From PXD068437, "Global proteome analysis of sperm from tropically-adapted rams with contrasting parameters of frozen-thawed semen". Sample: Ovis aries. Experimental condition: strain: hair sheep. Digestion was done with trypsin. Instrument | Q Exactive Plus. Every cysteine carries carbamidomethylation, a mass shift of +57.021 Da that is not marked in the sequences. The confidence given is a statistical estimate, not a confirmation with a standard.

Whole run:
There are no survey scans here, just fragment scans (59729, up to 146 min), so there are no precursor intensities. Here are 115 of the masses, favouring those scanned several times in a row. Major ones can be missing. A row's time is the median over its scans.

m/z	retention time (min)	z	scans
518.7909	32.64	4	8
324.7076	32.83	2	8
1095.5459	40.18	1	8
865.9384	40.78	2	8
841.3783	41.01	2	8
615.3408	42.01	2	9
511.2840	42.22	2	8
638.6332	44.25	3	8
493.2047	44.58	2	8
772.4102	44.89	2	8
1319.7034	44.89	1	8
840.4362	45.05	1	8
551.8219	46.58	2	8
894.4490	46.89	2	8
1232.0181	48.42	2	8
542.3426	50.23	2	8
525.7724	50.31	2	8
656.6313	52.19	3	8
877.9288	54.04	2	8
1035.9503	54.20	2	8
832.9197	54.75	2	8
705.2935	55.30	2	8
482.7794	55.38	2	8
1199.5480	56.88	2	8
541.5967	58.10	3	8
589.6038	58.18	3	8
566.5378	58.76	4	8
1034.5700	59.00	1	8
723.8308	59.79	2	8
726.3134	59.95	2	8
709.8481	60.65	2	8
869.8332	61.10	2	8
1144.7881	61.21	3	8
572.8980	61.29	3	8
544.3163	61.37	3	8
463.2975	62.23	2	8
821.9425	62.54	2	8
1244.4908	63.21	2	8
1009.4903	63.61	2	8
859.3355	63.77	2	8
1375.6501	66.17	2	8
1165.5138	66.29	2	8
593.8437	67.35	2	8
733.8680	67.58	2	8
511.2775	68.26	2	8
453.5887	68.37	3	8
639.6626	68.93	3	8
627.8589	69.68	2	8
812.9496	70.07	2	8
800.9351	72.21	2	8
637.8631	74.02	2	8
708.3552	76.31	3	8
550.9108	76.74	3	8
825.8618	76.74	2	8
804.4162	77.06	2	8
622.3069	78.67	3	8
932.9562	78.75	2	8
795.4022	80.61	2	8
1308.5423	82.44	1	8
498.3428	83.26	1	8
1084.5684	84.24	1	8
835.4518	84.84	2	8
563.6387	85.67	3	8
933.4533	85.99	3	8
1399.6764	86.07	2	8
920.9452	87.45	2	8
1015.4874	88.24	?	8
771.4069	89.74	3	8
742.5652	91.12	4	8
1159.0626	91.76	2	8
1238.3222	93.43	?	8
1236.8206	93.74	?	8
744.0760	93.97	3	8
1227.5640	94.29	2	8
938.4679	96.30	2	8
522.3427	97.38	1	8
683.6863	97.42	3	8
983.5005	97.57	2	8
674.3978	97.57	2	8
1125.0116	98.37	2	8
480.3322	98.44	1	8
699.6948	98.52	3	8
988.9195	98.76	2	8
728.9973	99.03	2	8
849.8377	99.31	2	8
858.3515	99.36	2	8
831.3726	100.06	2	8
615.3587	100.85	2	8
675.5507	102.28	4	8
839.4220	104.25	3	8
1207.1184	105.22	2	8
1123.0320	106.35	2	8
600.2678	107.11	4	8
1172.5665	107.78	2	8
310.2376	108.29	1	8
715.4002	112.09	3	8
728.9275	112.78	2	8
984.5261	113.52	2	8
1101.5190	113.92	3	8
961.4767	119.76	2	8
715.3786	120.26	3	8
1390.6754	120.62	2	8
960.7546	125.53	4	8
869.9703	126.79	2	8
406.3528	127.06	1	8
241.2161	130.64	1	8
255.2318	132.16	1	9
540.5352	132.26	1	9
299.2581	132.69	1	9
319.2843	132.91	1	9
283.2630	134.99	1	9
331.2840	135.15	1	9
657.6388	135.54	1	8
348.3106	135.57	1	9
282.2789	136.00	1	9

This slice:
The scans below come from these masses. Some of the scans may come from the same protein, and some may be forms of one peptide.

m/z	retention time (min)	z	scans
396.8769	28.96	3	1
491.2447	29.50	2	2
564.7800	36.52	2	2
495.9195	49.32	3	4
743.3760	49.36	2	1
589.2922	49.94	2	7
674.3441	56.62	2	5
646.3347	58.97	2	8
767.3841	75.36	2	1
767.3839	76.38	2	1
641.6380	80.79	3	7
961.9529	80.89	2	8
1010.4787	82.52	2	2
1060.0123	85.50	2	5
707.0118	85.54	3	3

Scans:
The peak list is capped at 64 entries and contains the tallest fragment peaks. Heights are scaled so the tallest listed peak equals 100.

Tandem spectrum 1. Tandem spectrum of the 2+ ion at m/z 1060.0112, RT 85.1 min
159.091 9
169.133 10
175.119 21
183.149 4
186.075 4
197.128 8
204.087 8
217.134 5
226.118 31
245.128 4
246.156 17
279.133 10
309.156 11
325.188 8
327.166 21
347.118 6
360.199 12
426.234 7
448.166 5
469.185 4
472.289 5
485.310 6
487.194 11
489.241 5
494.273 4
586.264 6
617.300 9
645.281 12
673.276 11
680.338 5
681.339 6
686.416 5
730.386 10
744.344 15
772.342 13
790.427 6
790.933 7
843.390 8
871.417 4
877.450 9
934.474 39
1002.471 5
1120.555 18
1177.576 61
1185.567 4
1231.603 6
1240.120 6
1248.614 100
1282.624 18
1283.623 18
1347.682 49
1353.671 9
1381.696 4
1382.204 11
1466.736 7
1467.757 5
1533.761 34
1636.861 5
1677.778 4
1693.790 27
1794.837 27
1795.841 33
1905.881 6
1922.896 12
Peak annotations: 175.12 [y1] | 246.16 [y2] | 360.20 [y3] | 489.24 [y4] | 617.30 [y5] | 730.39 [y6] | 877.45 [y7] | 934.47 [y8] | 1120.56 [y9] | 1177.58 [y10] | 1248.61 [y11] | 1347.68 [y12] | 1533.76 [y13] | 1693.79 [y14] | 1794.84 [y15] | 1922.90 [y16] | 197.13 [b2] | 325.19 [b3] | 426.23 [b4] | 586.26 [b5] | 772.34 [b6] | 871.42 [b7] | 1905.88 [y16-NH3] | 169.13 [a2] | 744.34 [a6] | 226.12 [PQ internal] | 309.16 [PQT-H2O internal] | 327.17 [PQT internal] | 347.12 [CW internal] | 448.17 [TCW internal] | 487.19 [PQTC internal] | 673.28 [PQTCW internal] | 159.09 [Imm-W] | 1795.84 [y15 iso1]
Leading candidate: VPQTCWVAGWGFLQENAR
ID confidence: firm
Alternatives: none in contention
Protein: Acrosin (ACR, Q9GL10)

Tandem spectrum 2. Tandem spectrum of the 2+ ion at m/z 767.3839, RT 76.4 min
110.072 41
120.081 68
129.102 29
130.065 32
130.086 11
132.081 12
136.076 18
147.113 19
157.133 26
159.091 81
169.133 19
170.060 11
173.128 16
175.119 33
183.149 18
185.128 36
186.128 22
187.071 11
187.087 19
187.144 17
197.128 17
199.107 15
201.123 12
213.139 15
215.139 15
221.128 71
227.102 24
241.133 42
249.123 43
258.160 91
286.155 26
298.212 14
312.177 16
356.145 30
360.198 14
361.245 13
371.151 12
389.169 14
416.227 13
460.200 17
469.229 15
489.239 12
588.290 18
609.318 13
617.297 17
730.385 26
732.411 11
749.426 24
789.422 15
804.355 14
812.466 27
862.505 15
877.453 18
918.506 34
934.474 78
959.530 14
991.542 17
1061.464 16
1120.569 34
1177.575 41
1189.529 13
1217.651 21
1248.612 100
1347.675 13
Against scan 1, the neutral mass is about 585.25 Da lighter. Recurring here: scan 1's y4, y5, y6, y7, y8, y10, y11 and y12. Shifted by that mass: scan 1's b7 to 286.16 (b2 here).
Peak annotations: 175.12 [y1] | 360.20 [y3] | 489.24 [y4] | 617.30 [y5] | 730.39 [y6] | 877.45 [y7] | 934.47 [y8] | 1177.58 [y10] | 1248.61 [y11] | 1347.68 [y12] | 286.16 [b2] | 258.16 [a2] | 120.08 [Imm-F] | 159.09 [Imm-W]
Leading candidate: WVAGWGFLQENAR
ID confidence: firm
Alternatives: none in contention
Protein: Acrosin (ACR, Q9GL10)

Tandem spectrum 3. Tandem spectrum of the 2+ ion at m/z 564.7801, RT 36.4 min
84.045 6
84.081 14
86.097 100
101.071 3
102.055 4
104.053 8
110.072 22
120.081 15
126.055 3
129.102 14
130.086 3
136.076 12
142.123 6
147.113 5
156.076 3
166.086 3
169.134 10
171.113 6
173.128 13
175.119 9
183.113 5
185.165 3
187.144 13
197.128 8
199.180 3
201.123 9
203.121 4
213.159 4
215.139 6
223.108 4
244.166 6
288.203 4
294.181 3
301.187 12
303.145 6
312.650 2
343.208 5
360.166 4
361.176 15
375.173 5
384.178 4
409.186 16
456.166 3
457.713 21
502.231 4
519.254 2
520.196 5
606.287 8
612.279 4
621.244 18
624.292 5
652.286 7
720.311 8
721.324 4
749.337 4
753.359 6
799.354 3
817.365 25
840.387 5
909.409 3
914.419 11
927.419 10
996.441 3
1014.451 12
Peak annotations: 166.09 [y1] | 303.15 [y2] | 360.17 [y3] | 520.20 [y4] | 621.24 [y5] | 720.31 [y6] | 817.37 [y7] | 409.19 [y7++] | 914.42 [y8] | 457.71 [y8++] | 215.14 [b2] | 799.35 [y7-H2O] | 197.13 [b2-H2O] | 294.18 [b3-H2O] | 187.14 [a2] | 173.13 [VT-CO internal] | 183.11 [VT-H2O internal] | 201.12 [VT internal] | 456.17 [TCGH internal] | 612.28 [PPVTCG internal] | 652.29 [PVTCGH internal] | 86.10 [Imm-L/I] | 110.07 [Imm-H] | 120.08 [Imm-F]
Leading candidate: ITPPVTCGHF
ID confidence: firm
Alternatives: none in contention
Protein: Acrosin (ACR, Q9GL10)

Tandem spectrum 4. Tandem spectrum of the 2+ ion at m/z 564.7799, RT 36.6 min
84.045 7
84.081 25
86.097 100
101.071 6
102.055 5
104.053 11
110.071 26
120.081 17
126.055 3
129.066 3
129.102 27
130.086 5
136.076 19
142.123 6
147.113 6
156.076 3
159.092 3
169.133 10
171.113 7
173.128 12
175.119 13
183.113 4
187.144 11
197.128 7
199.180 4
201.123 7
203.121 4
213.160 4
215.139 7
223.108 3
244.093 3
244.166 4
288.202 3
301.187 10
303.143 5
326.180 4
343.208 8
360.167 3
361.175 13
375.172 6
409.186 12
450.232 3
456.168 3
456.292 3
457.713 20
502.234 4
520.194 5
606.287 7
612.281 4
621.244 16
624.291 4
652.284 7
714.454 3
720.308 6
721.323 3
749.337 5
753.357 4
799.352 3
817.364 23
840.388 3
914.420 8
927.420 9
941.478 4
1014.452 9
Same precursor as scan 3 and at about the same time. Recurring here: scan 3's y3, y4, y5, y6, y7, y7++, y8 and y8++.
Peak annotations: 303.14 [y2] | 360.17 [y3] | 520.19 [y4] | 621.24 [y5] | 720.31 [y6] | 817.36 [y7] | 409.19 [y7++] | 914.42 [y8] | 457.71 [y8++] | 215.14 [b2] | 799.35 [y7-H2O] | 197.13 [b2-H2O] | 187.14 [a2] | 173.13 [VT-CO internal] | 183.11 [VT-H2O internal] | 201.12 [VT internal] | 456.17 [TCGH internal] | 612.28 [PPVTCG internal] | 652.28 [PVTCGH internal] | 86.10 [Imm-L/I] | 110.07 [Imm-H] | 120.08 [Imm-F]
Leading candidate: ITPPVTCGHF
ID confidence: firm
Alternatives: none in contention
Protein: Acrosin (ACR, Q9GL10)

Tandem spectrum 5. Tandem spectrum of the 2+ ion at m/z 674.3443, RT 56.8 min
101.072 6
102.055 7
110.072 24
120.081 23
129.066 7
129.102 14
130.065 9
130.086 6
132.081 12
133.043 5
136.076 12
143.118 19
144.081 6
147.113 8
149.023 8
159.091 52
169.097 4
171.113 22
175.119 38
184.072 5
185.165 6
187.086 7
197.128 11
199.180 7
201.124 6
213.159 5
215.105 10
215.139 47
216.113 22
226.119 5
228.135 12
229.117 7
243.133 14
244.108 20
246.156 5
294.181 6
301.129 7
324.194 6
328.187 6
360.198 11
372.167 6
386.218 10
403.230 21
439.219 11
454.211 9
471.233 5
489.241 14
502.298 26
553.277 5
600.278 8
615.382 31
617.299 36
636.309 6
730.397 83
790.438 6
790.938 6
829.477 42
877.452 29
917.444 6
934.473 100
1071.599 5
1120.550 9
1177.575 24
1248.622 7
Against scan 2, this peptide measures about 186.08 Da lighter. Shared peaks include that scan's y1, y3, y4, y5, y7, y8, y10 and y11.
Peak annotations: 175.12 [y1] | 246.16 [y2] | 360.20 [y3] | 489.24 [y4] | 617.30 [y5] | 877.45 [y7] | 934.47 [y8] | 1120.55 [y9] | 1177.58 [y10] | 1248.62 [y11] | 171.11 [b2] | 228.14 [b3] | 471.23 [b5] | 600.28 [y5-NH3] | 917.44 [y8-NH3] | 143.12 [a2] | 129.07 [AG internal] | 216.11 [GW-CO internal] | 244.11 [GW internal] | 301.13 [GWG internal] | 372.17 [AGWG internal] | 101.07 [Imm-Q] | 102.06 [Imm-E] | 120.08 [Imm-F] | 159.09 [Imm-W]
Leading candidate: VAGWGFLQENAR
ID confidence: firm
Alternatives: none in contention
Protein: Acrosin (ACR, Q9GL10)

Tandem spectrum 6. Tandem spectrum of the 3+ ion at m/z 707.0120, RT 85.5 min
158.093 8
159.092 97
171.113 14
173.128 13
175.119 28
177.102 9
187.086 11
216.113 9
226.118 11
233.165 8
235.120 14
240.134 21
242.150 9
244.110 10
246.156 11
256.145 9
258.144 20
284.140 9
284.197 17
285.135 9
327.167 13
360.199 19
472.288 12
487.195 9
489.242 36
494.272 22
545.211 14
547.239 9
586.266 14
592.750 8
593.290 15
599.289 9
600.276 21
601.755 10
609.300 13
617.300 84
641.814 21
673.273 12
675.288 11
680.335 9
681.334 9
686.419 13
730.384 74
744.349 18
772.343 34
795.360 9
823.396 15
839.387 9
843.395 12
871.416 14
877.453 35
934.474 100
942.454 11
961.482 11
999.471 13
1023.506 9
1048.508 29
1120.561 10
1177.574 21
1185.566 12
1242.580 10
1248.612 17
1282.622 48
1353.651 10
The same neutral mass as scan 1, in a different charge state and at about the same time. Recurring here: scan 1's y4, y5, y6, y7, y8, y9, y10 and y11.
Peak annotations: 175.12 [y1] | 246.16 [y2] | 360.20 [y3] | 489.24 [y4] | 617.30 [y5] | 730.38 [y6] | 877.45 [y7] | 934.47 [y8] | 1120.56 [y9] | 1177.57 [y10] | 1248.61 [y11] | 586.27 [b5] | 772.34 [b6] | 871.42 [b7] | 942.45 [b8] | 999.47 [b9] | 1242.58 [b11] | 158.09 [y1-NH3] | 599.29 [y5-H2O] | 600.28 [y5-NH3] | 744.35 [a6] | 216.11 [GW-CO internal] | 226.12 [PQ internal] | 242.15 [LQ internal] | 244.11 [GW internal] | 327.17 [PQT internal] | 487.20 [PQTC internal] | 673.27 [PQTCW internal] | 159.09 [Imm-W]
Leading candidate: VPQTCWVAGWGFLQENAR
ID confidence: firm
Alternatives: none in contention
Protein: Acrosin (ACR, Q9GL10)
Further peaks fit a co-eluting peptide: IGSLLGLLAPHSCDTLPSIR, charge 3, m/z 707.39; its peaks: 171.11 [b2] | 258.14 [b3] | 472.29 [y4] | 686.42 [y6] | 961.48 [y8] | 1048.51 [y9] | 1185.57 [y10] | 1282.62 [y11] | 1353.65 [y12]

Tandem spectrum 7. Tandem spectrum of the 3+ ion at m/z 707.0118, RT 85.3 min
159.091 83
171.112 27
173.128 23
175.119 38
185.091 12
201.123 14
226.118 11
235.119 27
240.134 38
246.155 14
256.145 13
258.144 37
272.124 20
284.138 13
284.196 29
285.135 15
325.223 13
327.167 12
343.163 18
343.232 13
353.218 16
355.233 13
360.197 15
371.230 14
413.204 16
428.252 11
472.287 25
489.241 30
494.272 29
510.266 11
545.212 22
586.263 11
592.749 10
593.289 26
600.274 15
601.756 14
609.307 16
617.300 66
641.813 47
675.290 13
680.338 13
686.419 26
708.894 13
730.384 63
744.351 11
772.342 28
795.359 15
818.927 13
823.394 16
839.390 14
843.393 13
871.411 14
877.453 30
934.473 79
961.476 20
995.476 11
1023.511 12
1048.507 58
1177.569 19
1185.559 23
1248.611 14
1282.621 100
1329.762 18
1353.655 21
Same precursor as scan 6 and at about the same time. Recurring here: that scan's y3, y4, y5, y6, y7, y8, y10 and y11.
Peak annotations: 175.12 [y1] | 246.16 [y2] | 360.20 [y3] | 489.24 [y4] | 617.30 [y5] | 730.38 [y6] | 877.45 [y7] | 934.47 [y8] | 1177.57 [y10] | 1248.61 [y11] | 586.26 [b5] | 772.34 [b6] | 871.41 [b7] | 1185.56 [b10] | 600.27 [y5-NH3] | 744.35 [a6] | 327.17 [PQT internal] | 159.09 [Imm-W]
Leading candidate: VPQTCWVAGWGFLQENAR
ID confidence: firm
Alternatives: none in contention
Protein: Acrosin (ACR, Q9GL10)
Further peaks fit a co-eluting peptide: IGSLLGLLAPHSCDTLPSIR, charge 3, m/z 707.39; its peaks: 171.11 [b2] | 258.14 [b3] | 371.23 [b4] | 472.29 [y4] | 686.42 [y6] | 961.48 [y8] | 1048.51 [y9] | 1282.62 [y11] | 1353.66 [y12]

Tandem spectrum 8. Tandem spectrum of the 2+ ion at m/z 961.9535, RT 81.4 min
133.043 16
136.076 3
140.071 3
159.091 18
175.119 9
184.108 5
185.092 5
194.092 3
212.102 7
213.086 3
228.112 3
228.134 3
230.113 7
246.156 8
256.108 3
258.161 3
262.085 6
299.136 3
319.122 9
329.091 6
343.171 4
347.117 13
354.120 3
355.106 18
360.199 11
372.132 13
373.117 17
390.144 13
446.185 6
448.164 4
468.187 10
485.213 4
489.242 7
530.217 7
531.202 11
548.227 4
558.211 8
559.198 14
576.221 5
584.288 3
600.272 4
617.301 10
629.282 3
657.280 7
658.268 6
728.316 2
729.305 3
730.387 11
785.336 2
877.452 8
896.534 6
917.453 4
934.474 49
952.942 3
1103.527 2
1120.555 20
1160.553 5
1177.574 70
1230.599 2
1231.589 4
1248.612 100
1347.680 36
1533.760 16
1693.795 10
Relative to scan 1, this peptide measures about 196.12 Da lighter. The peaks in common include that scan's y7, y8, y9, y10, y11, y12, y13 and y14. Moved by the same mass: that scan's b4 to 230.11 (b2 here), b5 to 390.14 (b3 here), b6 to 576.22 (b4 here).
Peak annotations: 175.12 [y1] | 246.16 [y2] | 360.20 [y3] | 489.24 [y4] | 617.30 [y5] | 730.39 [y6] | 877.45 [y7] | 934.47 [y8] | 1120.56 [y9] | 1177.57 [y10] | 1248.61 [y11] | 1347.68 [y12] | 1533.76 [y13] | 1693.80 [y14] | 230.11 [b2] | 390.14 [b3] | 576.22 [b4] | 343.17 [y3-NH3] | 600.27 [y5-NH3] | 917.45 [y8-NH3] | 1103.53 [y9-NH3] | 1160.55 [y10-NH3] | 1230.60 [y11-H2O] | 1231.59 [y11-NH3] | 212.10 [b2-H2O] | 213.09 [b2-NH3] | 372.13 [b3-H2O] | 373.12 [b3-NH3] | 558.21 [b4-H2O] | 559.20 [b4-NH3] | 657.28 [b5-H2O] | 658.27 [b5-NH3] | 728.32 [b6-H2O] | 729.31 [b6-NH3] | 785.34 [b7-H2O] | 548.23 [a4] | 952.94 [parent-H2O++] | 228.13 [VAG internal] | 262.09 [TC internal] | 319.12 [CW-CO internal] | 347.12 [CW internal] | 446.19 [CWV internal] | 448.16 [TCW internal] | 133.04 [Imm-C(cam)] | 159.09 [Imm-W]
Leading candidate: QTCWVAGWGFLQENAR
ID confidence: firm
Alternatives: none in contention
Protein: Acrosin (ACR, Q9GL10)

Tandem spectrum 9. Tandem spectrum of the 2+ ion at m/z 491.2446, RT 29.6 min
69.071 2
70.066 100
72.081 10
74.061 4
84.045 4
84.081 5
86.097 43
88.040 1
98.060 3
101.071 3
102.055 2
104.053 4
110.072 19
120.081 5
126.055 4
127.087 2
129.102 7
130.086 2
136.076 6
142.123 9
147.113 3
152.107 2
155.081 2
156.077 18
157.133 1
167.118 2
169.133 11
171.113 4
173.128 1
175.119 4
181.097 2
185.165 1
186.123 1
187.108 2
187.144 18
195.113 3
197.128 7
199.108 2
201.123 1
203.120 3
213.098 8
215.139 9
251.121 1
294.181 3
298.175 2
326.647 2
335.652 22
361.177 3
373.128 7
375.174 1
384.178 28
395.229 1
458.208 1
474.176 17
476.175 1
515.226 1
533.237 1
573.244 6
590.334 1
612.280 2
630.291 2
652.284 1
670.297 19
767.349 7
Compared with scan 4, the neutral mass is about 147.07 Da lighter. The peaks in common include that scan's b2. Moved by the same mass: that scan's y2 to 156.08 (y1 here), y3 to 213.10 (y2 here), y4 to 373.13 (y3 here), y5 to 474.18 (y4 here), y6 to 573.24 (y5 here).
Peak annotations: 156.08 [y1] | 213.10 [y2] | 373.13 [y3] | 474.18 [y4] | 573.24 [y5] | 670.30 [y6] | 335.65 [y6++] | 767.35 [y7] | 384.18 [y7++] | 215.14 [b2] | 652.28 [y6-H2O] | 326.65 [y6-H2O++] | 375.17 [y7-H2O++] | 197.13 [b2-H2O] | 294.18 [b3-H2O] | 187.14 [a2] | 167.12 [PP-CO internal] | 171.11 [TP-CO internal] | 173.13 [VT-CO internal] | 181.10 [TP-H2O internal] | 195.11 [PP internal] | 199.11 [TP internal] | 201.12 [VT internal] | 298.18 [PVT internal] | 395.23 [TPPV internal] | 458.21 [PVTC internal] | 515.23 [PVTCG internal] | 612.28 [PPVTCG internal] | 70.07 [Imm-P] | 72.08 [Imm-V] | 74.06 [Imm-T] | 86.10 [Imm-L/I] | 110.07 [Imm-H]
Leading candidate: ITPPVTCGH
ID confidence: firm
Alternatives: none in contention
Protein: Acrosin (ACR, Q9GL10)

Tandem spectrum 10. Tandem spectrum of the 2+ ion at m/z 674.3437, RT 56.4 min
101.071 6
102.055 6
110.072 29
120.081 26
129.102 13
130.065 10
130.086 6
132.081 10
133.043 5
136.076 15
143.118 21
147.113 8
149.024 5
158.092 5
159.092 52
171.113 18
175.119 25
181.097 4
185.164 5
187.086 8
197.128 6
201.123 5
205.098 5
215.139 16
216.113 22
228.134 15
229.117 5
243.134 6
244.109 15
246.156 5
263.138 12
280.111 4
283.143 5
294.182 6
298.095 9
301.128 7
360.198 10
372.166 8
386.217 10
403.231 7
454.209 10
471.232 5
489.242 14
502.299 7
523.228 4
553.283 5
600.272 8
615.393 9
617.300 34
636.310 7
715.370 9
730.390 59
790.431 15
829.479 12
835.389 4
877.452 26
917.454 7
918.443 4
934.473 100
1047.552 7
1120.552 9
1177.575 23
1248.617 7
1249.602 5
Same precursor as scan 5 and at about the same time. Recurring here: that scan's y3, y4, y5, y7, y8, y9, y10 and y11.
Peak annotations: 175.12 [y1] | 246.16 [y2] | 360.20 [y3] | 489.24 [y4] | 617.30 [y5] | 730.39 [y6] | 877.45 [y7] | 934.47 [y8] | 1120.55 [y9] | 1177.58 [y10] | 1248.62 [y11] | 171.11 [b2] | 228.13 [b3] | 471.23 [b5] | 158.09 [y1-NH3] | 600.27 [y5-NH3] | 917.45 [y8-NH3] | 143.12 [a2] | 205.10 [GF internal] | 216.11 [GW-CO internal] | 244.11 [GW internal] | 301.13 [GWG internal] | 372.17 [AGWG internal] | 101.07 [Imm-Q] | 102.06 [Imm-E] | 120.08 [Imm-F] | 159.09 [Imm-W]
Leading candidate: VAGWGFLQENAR
ID confidence: firm
Alternatives: none in contention
Protein: Acrosin (ACR, Q9GL10)

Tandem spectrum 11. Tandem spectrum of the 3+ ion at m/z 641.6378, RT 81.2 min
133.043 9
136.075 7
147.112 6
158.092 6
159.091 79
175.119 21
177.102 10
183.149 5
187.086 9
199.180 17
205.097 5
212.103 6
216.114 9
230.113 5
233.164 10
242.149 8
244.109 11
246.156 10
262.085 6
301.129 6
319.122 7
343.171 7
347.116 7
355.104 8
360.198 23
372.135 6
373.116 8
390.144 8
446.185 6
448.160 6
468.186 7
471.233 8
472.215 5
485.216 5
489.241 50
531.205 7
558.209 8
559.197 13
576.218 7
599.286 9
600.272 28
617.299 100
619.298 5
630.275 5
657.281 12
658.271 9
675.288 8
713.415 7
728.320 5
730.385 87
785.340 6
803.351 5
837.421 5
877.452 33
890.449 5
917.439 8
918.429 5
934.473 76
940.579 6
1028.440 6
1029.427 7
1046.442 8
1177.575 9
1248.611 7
The same neutral mass as scan 8, in a different charge state and at about the same time. Shared peaks include scan 8's y3, y4, y5, y6, y7, y8, y10 and y11.
Peak annotations: 175.12 [y1] | 246.16 [y2] | 360.20 [y3] | 489.24 [y4] | 617.30 [y5] | 730.39 [y6] | 877.45 [y7] | 934.47 [y8] | 1177.58 [y10] | 1248.61 [y11] | 230.11 [b2] | 390.14 [b3] | 576.22 [b4] | 675.29 [b5] | 803.35 [b7] | 1046.44 [b9] | 158.09 [y1-NH3] | 343.17 [y3-NH3] | 471.23 [y4-H2O] | 472.22 [y4-NH3] | 599.29 [y5-H2O] | 600.27 [y5-NH3] | 917.44 [y8-NH3] | 212.10 [b2-H2O] | 372.14 [b3-H2O] | 373.12 [b3-NH3] | 558.21 [b4-H2O] | 559.20 [b4-NH3] | 657.28 [b5-H2O] | 658.27 [b5-NH3] | 728.32 [b6-H2O] | 785.34 [b7-H2O] | 1028.44 [b9-H2O] | 1029.43 [b9-NH3] | 177.10 [GF-CO internal] | 205.10 [GF internal] | 216.11 [GW-CO internal] | 242.15 [LQ internal] | 244.11 [GW internal] | 262.09 [TC internal] | 301.13 [GWG internal] | 319.12 [CW-CO internal] | 347.12 [CW internal] | 446.19 [CWV internal] | 133.04 [Imm-C(cam)] | 159.09 [Imm-W]
Leading candidate: QTCWVAGWGFLQENAR
ID confidence: firm
Alternatives: none in contention
Protein: Acrosin (ACR, Q9GL10)

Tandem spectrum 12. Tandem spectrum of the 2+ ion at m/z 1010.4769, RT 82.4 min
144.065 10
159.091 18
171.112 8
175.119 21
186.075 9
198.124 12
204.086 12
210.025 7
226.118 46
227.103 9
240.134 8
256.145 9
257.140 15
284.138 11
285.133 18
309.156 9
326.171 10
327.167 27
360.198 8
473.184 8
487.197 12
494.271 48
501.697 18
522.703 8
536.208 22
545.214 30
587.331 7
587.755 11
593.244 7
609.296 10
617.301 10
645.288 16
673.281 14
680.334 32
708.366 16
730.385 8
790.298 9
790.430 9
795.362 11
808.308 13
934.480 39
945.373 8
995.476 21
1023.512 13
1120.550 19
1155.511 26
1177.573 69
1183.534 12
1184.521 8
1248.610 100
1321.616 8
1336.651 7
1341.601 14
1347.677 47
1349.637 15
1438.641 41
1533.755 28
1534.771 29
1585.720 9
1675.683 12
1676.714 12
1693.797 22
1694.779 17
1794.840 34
Relative to scan 8, this peptide measures about 97.05 Da heavier. The peaks in common include scan 8's y6, y8, y9, y10, y11, y12, y13 and y14. Moved by the same mass: scan 8's b2 to 327.17 (b3 here), b3 to 487.20 (b4 here), b4 to 673.28 (b5 here).
Peak annotations: 175.12 [y1] | 360.20 [y3] | 617.30 [y5] | 730.39 [y6] | 934.48 [y8] | 1120.55 [y9] | 1177.57 [y10] | 1248.61 [y11] | 1347.68 [y12] | 1533.76 [y13] | 1693.80 [y14] | 1794.84 [y15] | 226.12 [b2] | 327.17 [b3] | 487.20 [b4] | 673.28 [b5] | 309.16 [b3-H2O] | 198.12 [a2] | 171.11 [VA internal] | 159.09 [Imm-W]
Leading candidate: PQTCWVAGWGFLQENAR
ID confidence: firm
Alternatives: none in contention
Protein: Acrosin (ACR, Q9GL10)

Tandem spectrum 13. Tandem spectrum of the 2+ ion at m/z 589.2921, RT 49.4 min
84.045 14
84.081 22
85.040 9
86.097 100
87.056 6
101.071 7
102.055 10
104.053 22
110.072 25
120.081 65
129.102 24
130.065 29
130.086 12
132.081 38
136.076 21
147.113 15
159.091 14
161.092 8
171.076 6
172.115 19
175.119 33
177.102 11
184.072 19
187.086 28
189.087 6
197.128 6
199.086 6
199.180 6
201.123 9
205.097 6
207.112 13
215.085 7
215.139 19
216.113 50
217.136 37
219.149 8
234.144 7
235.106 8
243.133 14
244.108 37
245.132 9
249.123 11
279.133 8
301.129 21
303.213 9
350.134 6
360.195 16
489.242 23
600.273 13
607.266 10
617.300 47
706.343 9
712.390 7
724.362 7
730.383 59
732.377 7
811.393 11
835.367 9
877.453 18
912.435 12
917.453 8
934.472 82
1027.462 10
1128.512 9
Compared with scan 10, this peptide measures about 170.10 Da lighter. The peaks in common include that scan's y1, y3, y4, y5, y6, y7 and y8. Shifted by that mass: that scan's b5 to 301.13 (b3 here).
Peak annotations: 175.12 [y1] | 360.20 [y3] | 489.24 [y4] | 617.30 [y5] | 730.38 [y6] | 877.45 [y7] | 934.47 [y8] | 244.11 [b2] | 301.13 [b3] | 600.27 [y5-NH3] | 917.45 [y8-NH3] | 216.11 [a2] | 177.10 [GF-CO internal] | 205.10 [GF internal] | 84.05 [Imm-E-H2O] | 86.10 [Imm-L/I] | 87.06 [Imm-N] | 101.07 [Imm-Q] | 102.06 [Imm-E] | 120.08 [Imm-F] | 159.09 [Imm-W]
Leading candidate: GWGFLQENAR
ID confidence: firm
Alternatives: none in contention
Protein: Acrosin (ACR, Q9GL10)

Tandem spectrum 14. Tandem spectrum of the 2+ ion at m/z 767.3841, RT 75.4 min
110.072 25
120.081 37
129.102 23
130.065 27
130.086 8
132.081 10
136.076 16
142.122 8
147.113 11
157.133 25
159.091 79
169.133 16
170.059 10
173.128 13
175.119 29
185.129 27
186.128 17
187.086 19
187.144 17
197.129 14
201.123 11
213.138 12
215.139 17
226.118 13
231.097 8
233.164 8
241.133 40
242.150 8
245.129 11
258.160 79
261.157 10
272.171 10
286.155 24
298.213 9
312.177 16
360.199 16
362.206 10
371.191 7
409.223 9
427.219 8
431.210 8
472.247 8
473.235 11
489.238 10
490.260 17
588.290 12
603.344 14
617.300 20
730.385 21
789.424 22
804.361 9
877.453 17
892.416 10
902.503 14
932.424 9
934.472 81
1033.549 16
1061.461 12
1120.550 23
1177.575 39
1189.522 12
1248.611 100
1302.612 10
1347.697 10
The same precursor as scan 2. Shared peaks include scan 2's y3, y4, y5, y6, y7, y8, y10 and y11.
Peak annotations: 175.12 [y1] | 360.20 [y3] | 489.24 [y4] | 617.30 [y5] | 730.39 [y6] | 877.45 [y7] | 934.47 [y8] | 1120.55 [y9] | 1177.58 [y10] | 1248.61 [y11] | 286.16 [b2] | 258.16 [a2] | 242.15 [LQ internal] | 371.19 [LQE internal] | 120.08 [Imm-F] | 159.09 [Imm-W]
Leading candidate: WVAGWGFLQENAR
ID confidence: firm
Alternatives: none in contention
Protein: Acrosin (ACR, Q9GL10)

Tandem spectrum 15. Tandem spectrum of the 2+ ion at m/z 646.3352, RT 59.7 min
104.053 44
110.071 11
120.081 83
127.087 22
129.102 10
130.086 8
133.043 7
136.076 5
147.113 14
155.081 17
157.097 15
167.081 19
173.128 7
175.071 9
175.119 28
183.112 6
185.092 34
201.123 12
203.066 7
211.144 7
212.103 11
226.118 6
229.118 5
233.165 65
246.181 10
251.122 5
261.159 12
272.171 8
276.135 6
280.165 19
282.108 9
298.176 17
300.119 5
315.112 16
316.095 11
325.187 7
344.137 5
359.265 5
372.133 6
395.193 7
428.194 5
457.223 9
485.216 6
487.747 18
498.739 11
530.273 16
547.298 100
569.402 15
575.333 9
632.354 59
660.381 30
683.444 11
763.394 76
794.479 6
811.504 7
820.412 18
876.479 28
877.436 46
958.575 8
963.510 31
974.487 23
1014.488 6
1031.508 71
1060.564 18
Peak annotations: 175.12 [y1] | 547.30 [y4] | 660.38 [y5] | 820.41 [y6] | 877.44 [y7] | 974.49 [y8] | 487.75 [y8++] | 1031.51 [y9] | 261.16 [b2] | 530.27 [y4-NH3] | 1014.49 [y9-NH3] | 233.17 [a2] | 127.09 [GP-CO internal] | 155.08 [GP internal] | 211.14 [LP internal] | 212.10 [GPG internal] | 226.12 [PQ internal] | 276.14 [QF internal] | 315.11 [PGC internal] | 325.19 [IGPG internal] | 372.13 [GPGC internal] | 428.19 [PGCL internal] | 120.08 [Imm-F] | 133.04 [Imm-C(cam)]
Leading candidate: FIGPGCLPQFR
ID confidence: firm
Alternatives: none in contention
Protein: Acrosin (ACR, Q9GL10)

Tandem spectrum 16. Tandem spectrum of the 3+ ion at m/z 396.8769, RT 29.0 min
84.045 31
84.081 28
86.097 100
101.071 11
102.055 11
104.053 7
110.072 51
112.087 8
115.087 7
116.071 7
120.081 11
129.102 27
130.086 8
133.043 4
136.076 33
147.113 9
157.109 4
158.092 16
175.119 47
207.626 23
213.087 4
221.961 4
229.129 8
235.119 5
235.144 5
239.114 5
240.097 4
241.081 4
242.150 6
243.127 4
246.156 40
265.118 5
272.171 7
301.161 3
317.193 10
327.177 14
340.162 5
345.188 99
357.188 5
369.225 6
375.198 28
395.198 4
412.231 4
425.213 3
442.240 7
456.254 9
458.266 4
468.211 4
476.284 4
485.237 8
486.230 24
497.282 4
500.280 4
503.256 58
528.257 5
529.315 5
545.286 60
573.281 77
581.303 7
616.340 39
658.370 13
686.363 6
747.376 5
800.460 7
Peak annotations: 175.12 [y1] | 246.16 [y2] | 375.20 [y3] | 503.26 [y4] | 616.34 [y5] | 747.38 [y6] | 345.19 [b3] | 442.24 [b4] | 573.28 [b5] | 686.36 [b6] | 157.11 [y1-H2O] | 158.09 [y1-NH3] | 229.13 [y2-NH3] | 357.19 [y3-H2O] | 486.23 [y4-NH3] | 243.13 [y4-H2O++] | 327.18 [b3-H2O] | 425.21 [b4-NH3] | 317.19 [a3] | 545.29 [a5] | 658.37 [a6] | 242.15 [LQ internal] | 84.05 [Imm-E-H2O] | 86.10 [Imm-L/I] | 101.07 [Imm-Q] | 102.06 [Imm-E] | 104.05 [Imm-M] | 112.09 [Imm-R-NH3]
Leading candidate: RTSPMLQEAR
ID confidence: firm
Alternatives: none in contention
Protein: Acrosin (ACR, Q9GL10)

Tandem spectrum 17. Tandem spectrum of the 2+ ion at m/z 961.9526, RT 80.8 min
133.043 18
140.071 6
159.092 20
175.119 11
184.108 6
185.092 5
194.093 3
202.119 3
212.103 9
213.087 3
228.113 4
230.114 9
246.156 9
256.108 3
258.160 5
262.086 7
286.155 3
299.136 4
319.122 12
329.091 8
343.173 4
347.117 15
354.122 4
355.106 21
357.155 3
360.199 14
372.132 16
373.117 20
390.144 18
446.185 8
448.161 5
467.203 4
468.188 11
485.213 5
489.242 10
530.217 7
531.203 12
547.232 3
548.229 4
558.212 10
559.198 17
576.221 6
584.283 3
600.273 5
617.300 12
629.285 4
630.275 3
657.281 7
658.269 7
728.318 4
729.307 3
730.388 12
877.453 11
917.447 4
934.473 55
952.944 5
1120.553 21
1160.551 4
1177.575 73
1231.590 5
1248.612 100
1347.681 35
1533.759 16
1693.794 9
Same neutral mass as scan 11, at another charge and at about the same time. Recurring here: scan 11's y3, y4, y5, y6, y7, y8, y10 and y11.
Peak annotations: 175.12 [y1] | 246.16 [y2] | 360.20 [y3] | 489.24 [y4] | 617.30 [y5] | 730.39 [y6] | 877.45 [y7] | 934.47 [y8] | 1120.55 [y9] | 1177.58 [y10] | 1248.61 [y11] | 1347.68 [y12] | 1533.76 [y13] | 1693.79 [y14] | 230.11 [b2] | 390.14 [b3] | 576.22 [b4] | 343.17 [y3-NH3] | 600.27 [y5-NH3] | 917.45 [y8-NH3] | 1160.55 [y10-NH3] | 1231.59 [y11-NH3] | 212.10 [b2-H2O] | 213.09 [b2-NH3] | 372.13 [b3-H2O] | 373.12 [b3-NH3] | 558.21 [b4-H2O] | 559.20 [b4-NH3] | 657.28 [b5-H2O] | 658.27 [b5-NH3] | 728.32 [b6-H2O] | 729.31 [b6-NH3] | 202.12 [a2] | 548.23 [a4] | 952.94 [parent-H2O++] | 258.16 [WV-CO internal] | 262.09 [TC internal] | 286.16 [WV internal] | 319.12 [CW-CO internal] | 347.12 [CW internal] | 446.19 [CWV internal] | 448.16 [TCW internal] | 547.23 [TCWV internal] | 133.04 [Imm-C(cam)] | 159.09 [Imm-W]
Leading candidate: QTCWVAGWGFLQENAR
ID confidence: firm
Alternatives: none in contention
Protein: Acrosin (ACR, Q9GL10)

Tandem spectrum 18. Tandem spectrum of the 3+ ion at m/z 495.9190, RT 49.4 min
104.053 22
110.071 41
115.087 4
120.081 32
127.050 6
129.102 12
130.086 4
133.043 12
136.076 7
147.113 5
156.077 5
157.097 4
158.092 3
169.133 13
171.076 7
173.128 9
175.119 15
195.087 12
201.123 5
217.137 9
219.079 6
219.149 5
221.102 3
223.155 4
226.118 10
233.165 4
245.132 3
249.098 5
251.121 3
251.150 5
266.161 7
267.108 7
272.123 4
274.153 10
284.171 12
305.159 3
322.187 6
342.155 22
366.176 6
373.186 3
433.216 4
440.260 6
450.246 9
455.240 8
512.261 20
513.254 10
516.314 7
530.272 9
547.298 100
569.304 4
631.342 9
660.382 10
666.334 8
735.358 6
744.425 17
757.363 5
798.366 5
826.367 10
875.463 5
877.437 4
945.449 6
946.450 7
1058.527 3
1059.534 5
Against scan 15, the neutral mass is about 194.08 Da heavier. The peaks in common include that scan's y1, y4, y5 and y7. Shifted by that mass: scan 15's b2 to 455.24 (b4 here).
Peak annotations: 175.12 [y1] | 322.19 [y2] | 450.25 [y3] | 547.30 [y4] | 274.15 [y4++] | 660.38 [y5] | 877.44 [y7] | 195.09 [b2] | 342.16 [b3] | 455.24 [b4] | 512.26 [b5] | 305.16 [b6++] | 666.33 [b7] | 826.37 [b8] | 158.09 [y1-NH3] | 433.22 [y3-NH3] | 530.27 [y4-NH3] | 798.37 [a8] | 226.12 [PQ internal] | 373.19 [PQF internal] | 110.07 [Imm-H] | 120.08 [Imm-F] | 133.04 [Imm-C(cam)]
Leading candidate: GHFIGPGCLPQFR
ID confidence: firm
Alternatives: none in contention
Protein: Acrosin (ACR, Q9GL10)

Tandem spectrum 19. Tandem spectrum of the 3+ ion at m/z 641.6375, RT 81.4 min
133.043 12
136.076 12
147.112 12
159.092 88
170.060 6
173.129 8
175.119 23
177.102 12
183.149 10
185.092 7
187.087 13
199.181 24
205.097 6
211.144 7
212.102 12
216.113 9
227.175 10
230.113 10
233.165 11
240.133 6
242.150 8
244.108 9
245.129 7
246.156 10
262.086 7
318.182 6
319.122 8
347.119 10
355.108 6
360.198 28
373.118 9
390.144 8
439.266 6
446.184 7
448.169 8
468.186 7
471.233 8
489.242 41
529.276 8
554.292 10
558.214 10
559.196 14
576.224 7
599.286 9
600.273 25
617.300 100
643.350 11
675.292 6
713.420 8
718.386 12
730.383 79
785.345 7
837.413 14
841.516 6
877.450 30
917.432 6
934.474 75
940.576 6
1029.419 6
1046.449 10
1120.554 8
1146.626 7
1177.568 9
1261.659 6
Same neutral mass as scan 17, at another charge. Recurring here: scan 17's y3, y4, y5, y6, y7, y8, y9 and y10.
Peak annotations: 175.12 [y1] | 246.16 [y2] | 360.20 [y3] | 489.24 [y4] | 617.30 [y5] | 730.38 [y6] | 877.45 [y7] | 934.47 [y8] | 1120.55 [y9] | 1177.57 [y10] | 230.11 [b2] | 390.14 [b3] | 576.22 [b4] | 675.29 [b5] | 1046.45 [b9] | 471.23 [y4-H2O] | 599.29 [y5-H2O] | 600.27 [y5-NH3] | 212.10 [b2-H2O] | 373.12 [b3-NH3] | 558.21 [b4-H2O] | 559.20 [b4-NH3] | 785.35 [b7-H2O] | 1029.42 [b9-NH3] | 177.10 [GF-CO internal] | 205.10 [GF internal] | 216.11 [GW-CO internal] | 242.15 [LQ internal] | 244.11 [GW internal] | 262.09 [TC internal] | 318.18 [GFL internal] | 319.12 [CW-CO internal] | 347.12 [CW internal] | 446.18 [CWV internal] | 133.04 [Imm-C(cam)] | 159.09 [Imm-W]
Leading candidate: QTCWVAGWGFLQENAR
ID confidence: firm
Alternatives: none in contention
Protein: Acrosin (ACR, Q9GL10)

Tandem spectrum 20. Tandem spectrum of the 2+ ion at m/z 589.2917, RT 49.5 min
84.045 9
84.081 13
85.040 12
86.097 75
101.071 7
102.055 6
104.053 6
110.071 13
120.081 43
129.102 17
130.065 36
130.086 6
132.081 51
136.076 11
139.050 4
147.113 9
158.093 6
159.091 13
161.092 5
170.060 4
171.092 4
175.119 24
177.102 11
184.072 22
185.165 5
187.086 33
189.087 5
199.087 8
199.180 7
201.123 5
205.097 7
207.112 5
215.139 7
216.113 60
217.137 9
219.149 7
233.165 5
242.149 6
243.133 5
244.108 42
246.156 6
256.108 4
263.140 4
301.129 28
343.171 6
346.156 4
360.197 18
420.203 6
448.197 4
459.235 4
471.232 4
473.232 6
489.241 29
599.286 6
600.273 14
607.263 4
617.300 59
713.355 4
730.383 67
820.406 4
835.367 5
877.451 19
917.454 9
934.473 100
Same precursor as scan 13 and at about the same time. The peaks in common include that scan's b3, y1, y3, y4, y5, y6, y7 and y8.
Peak annotations: 175.12 [y1] | 246.16 [y2] | 360.20 [y3] | 489.24 [y4] | 617.30 [y5] | 730.38 [y6] | 877.45 [y7] | 934.47 [y8] | 244.11 [b2] | 301.13 [b3] | 448.20 [b4] | 158.09 [y1-NH3] | 343.17 [y3-NH3] | 471.23 [y4-H2O] | 599.29 [y5-H2O] | 600.27 [y5-NH3] | 713.36 [y6-NH3] | 917.45 [y8-NH3] | 216.11 [a2] | 420.20 [a4] | 177.10 [GF-CO internal] | 205.10 [GF internal] | 242.15 [LQ internal] | 84.05 [Imm-E-H2O] | 86.10 [Imm-L/I] | 101.07 [Imm-Q] | 102.06 [Imm-E] | 120.08 [Imm-F] | 159.09 [Imm-W]
Leading candidate: GWGFLQENAR
ID confidence: firm
Alternatives: none in contention
Protein: Acrosin (ACR, Q9GL10)

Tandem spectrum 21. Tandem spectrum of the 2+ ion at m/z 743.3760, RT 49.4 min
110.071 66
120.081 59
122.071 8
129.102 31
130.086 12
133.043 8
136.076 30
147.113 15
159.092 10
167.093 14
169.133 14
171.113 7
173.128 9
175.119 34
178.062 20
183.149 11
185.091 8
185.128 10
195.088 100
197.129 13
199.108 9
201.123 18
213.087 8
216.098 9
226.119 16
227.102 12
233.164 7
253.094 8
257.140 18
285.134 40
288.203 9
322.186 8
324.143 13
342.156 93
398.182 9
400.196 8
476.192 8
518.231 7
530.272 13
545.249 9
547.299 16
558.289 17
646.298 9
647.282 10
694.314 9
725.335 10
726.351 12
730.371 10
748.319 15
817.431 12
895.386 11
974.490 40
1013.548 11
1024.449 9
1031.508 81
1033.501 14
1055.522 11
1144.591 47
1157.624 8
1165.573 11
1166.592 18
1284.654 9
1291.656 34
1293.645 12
The same neutral mass as scan 18, in a different charge state and at about the same time. The peaks in common include scan 18's b2, b3, y1, y2 and y4.
Peak annotations: 175.12 [y1] | 322.19 [y2] | 547.30 [y4] | 974.49 [y8] | 1031.51 [y9] | 1144.59 [y10] | 1291.66 [y11] | 195.09 [b2] | 342.16 [b3] | 530.27 [y4-NH3] | 324.14 [b3-H2O] | 167.09 [a2] | 171.11 [IG internal] | 226.12 [PQ internal] | 257.14 [HF-CO internal] | 285.13 [HF internal] | 110.07 [Imm-H] | 120.08 [Imm-F] | 133.04 [Imm-C(cam)]
Leading candidate: GHFIGPGCLPQFR
ID confidence: firm
Alternatives: none in contention
Protein: Acrosin (ACR, Q9GL10)

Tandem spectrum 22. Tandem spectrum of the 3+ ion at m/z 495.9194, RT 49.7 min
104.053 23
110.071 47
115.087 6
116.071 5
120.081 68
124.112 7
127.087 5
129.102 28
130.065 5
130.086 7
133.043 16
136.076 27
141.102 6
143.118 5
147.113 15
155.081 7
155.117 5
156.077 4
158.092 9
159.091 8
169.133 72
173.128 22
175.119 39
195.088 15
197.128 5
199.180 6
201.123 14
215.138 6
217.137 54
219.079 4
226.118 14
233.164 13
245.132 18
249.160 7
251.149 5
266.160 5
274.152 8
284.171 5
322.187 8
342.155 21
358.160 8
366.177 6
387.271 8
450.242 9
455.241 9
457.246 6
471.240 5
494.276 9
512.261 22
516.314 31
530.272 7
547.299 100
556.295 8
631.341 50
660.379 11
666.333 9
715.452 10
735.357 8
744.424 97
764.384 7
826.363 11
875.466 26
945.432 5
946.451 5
The same neutral mass as scan 21, at another charge and at about the same time. Shared peaks include that scan's b2, b3, y1, y2 and y4.
Peak annotations: 175.12 [y1] | 322.19 [y2] | 450.24 [y3] | 547.30 [y4] | 274.15 [y4++] | 660.38 [y5] | 195.09 [b2] | 342.16 [b3] | 455.24 [b4] | 512.26 [b5] | 666.33 [b7] | 826.36 [b8] | 158.09 [y1-NH3] | 530.27 [y4-NH3] | 110.07 [Imm-H] | 120.08 [Imm-F] | 133.04 [Imm-C(cam)]
Leading candidate: GHFIGPGCLPQFR
ID confidence: firm
Alternatives: none in contention
Protein: Acrosin (ACR, Q9GL10)

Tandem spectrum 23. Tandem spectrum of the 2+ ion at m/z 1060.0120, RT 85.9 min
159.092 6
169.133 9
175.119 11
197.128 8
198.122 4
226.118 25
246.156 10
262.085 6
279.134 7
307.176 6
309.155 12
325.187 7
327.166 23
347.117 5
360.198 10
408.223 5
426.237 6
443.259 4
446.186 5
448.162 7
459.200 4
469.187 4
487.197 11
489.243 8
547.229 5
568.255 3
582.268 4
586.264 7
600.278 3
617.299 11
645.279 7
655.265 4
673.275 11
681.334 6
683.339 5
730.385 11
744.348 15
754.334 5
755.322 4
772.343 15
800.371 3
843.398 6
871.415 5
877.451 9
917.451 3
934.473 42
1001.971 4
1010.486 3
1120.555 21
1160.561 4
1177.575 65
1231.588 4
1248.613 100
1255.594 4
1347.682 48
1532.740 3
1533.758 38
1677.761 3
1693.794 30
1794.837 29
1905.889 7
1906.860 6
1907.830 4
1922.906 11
Same precursor as scan 1. The peaks in common include that scan's y9, y10, y11, y12, y13, y14, y15 and y16.
Peak annotations: 175.12 [y1] | 246.16 [y2] | 360.20 [y3] | 489.24 [y4] | 617.30 [y5] | 730.39 [y6] | 877.45 [y7] | 934.47 [y8] | 1120.56 [y9] | 1177.58 [y10] | 1248.61 [y11] | 1347.68 [y12] | 1533.76 [y13] | 1693.79 [y14] | 1794.84 [y15] | 1922.91 [y16] | 1010.49 [y17++] | 197.13 [b2] | 325.19 [b3] | 426.24 [b4] | 586.26 [b5] | 772.34 [b6] | 871.42 [b7] | 600.28 [y5-NH3] | 917.45 [y8-NH3] | 1231.59 [y11-NH3] | 1001.97 [y17-NH3++] | 307.18 [b3-H2O] | 408.22 [b4-H2O] | 568.26 [b5-H2O] | 754.33 [b6-H2O] | 755.32 [b6-NH3] | 169.13 [a2] | 744.35 [a6] | 198.12 [PQ-CO internal] | 226.12 [PQ internal] | 262.09 [TC internal] | 309.16 [PQT-H2O internal] | 327.17 [PQT internal] | 347.12 [CW internal] | 446.19 [CWV internal] | 448.16 [TCW internal] | 487.20 [PQTC internal] | 673.28 [PQTCW internal] | 159.09 [Imm-W]
Leading candidate: VPQTCWVAGWGFLQENAR
ID confidence: firm
Alternatives: none in contention
Protein: Acrosin (ACR, Q9GL10)

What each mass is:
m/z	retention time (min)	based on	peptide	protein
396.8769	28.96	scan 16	RTSPMLQEAR	ACR
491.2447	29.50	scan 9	ITPPVTCGH	ACR
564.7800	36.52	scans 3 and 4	ITPPVTCGHF	ACR
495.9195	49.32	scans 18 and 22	GHFIGPGCLPQFR	ACR
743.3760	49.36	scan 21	GHFIGPGCLPQFR	ACR
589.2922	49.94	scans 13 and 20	GWGFLQENAR	ACR
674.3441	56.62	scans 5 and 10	VAGWGFLQENAR	ACR
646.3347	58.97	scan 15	FIGPGCLPQFR	ACR
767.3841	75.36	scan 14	WVAGWGFLQENAR	ACR
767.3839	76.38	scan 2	WVAGWGFLQENAR	ACR
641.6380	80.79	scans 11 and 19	QTCWVAGWGFLQENAR	ACR
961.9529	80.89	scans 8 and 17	QTCWVAGWGFLQENAR	ACR
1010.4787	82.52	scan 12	PQTCWVAGWGFLQENAR	ACR
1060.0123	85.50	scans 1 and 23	VPQTCWVAGWGFLQENAR	ACR
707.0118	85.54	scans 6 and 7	VPQTCWVAGWGFLQENAR	ACR

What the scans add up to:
- Scans 1, 2, 3, 4, 5, 6, 7, 8, 9, 10, 11, 12, 13, 14, 15, 16, 17, 18, 19, 20, 21, 22 and 23: 11 peptides of Acrosin (ACR, Q9GL10). These scans cover residues 146-165 and 171-198 of its 329 residues.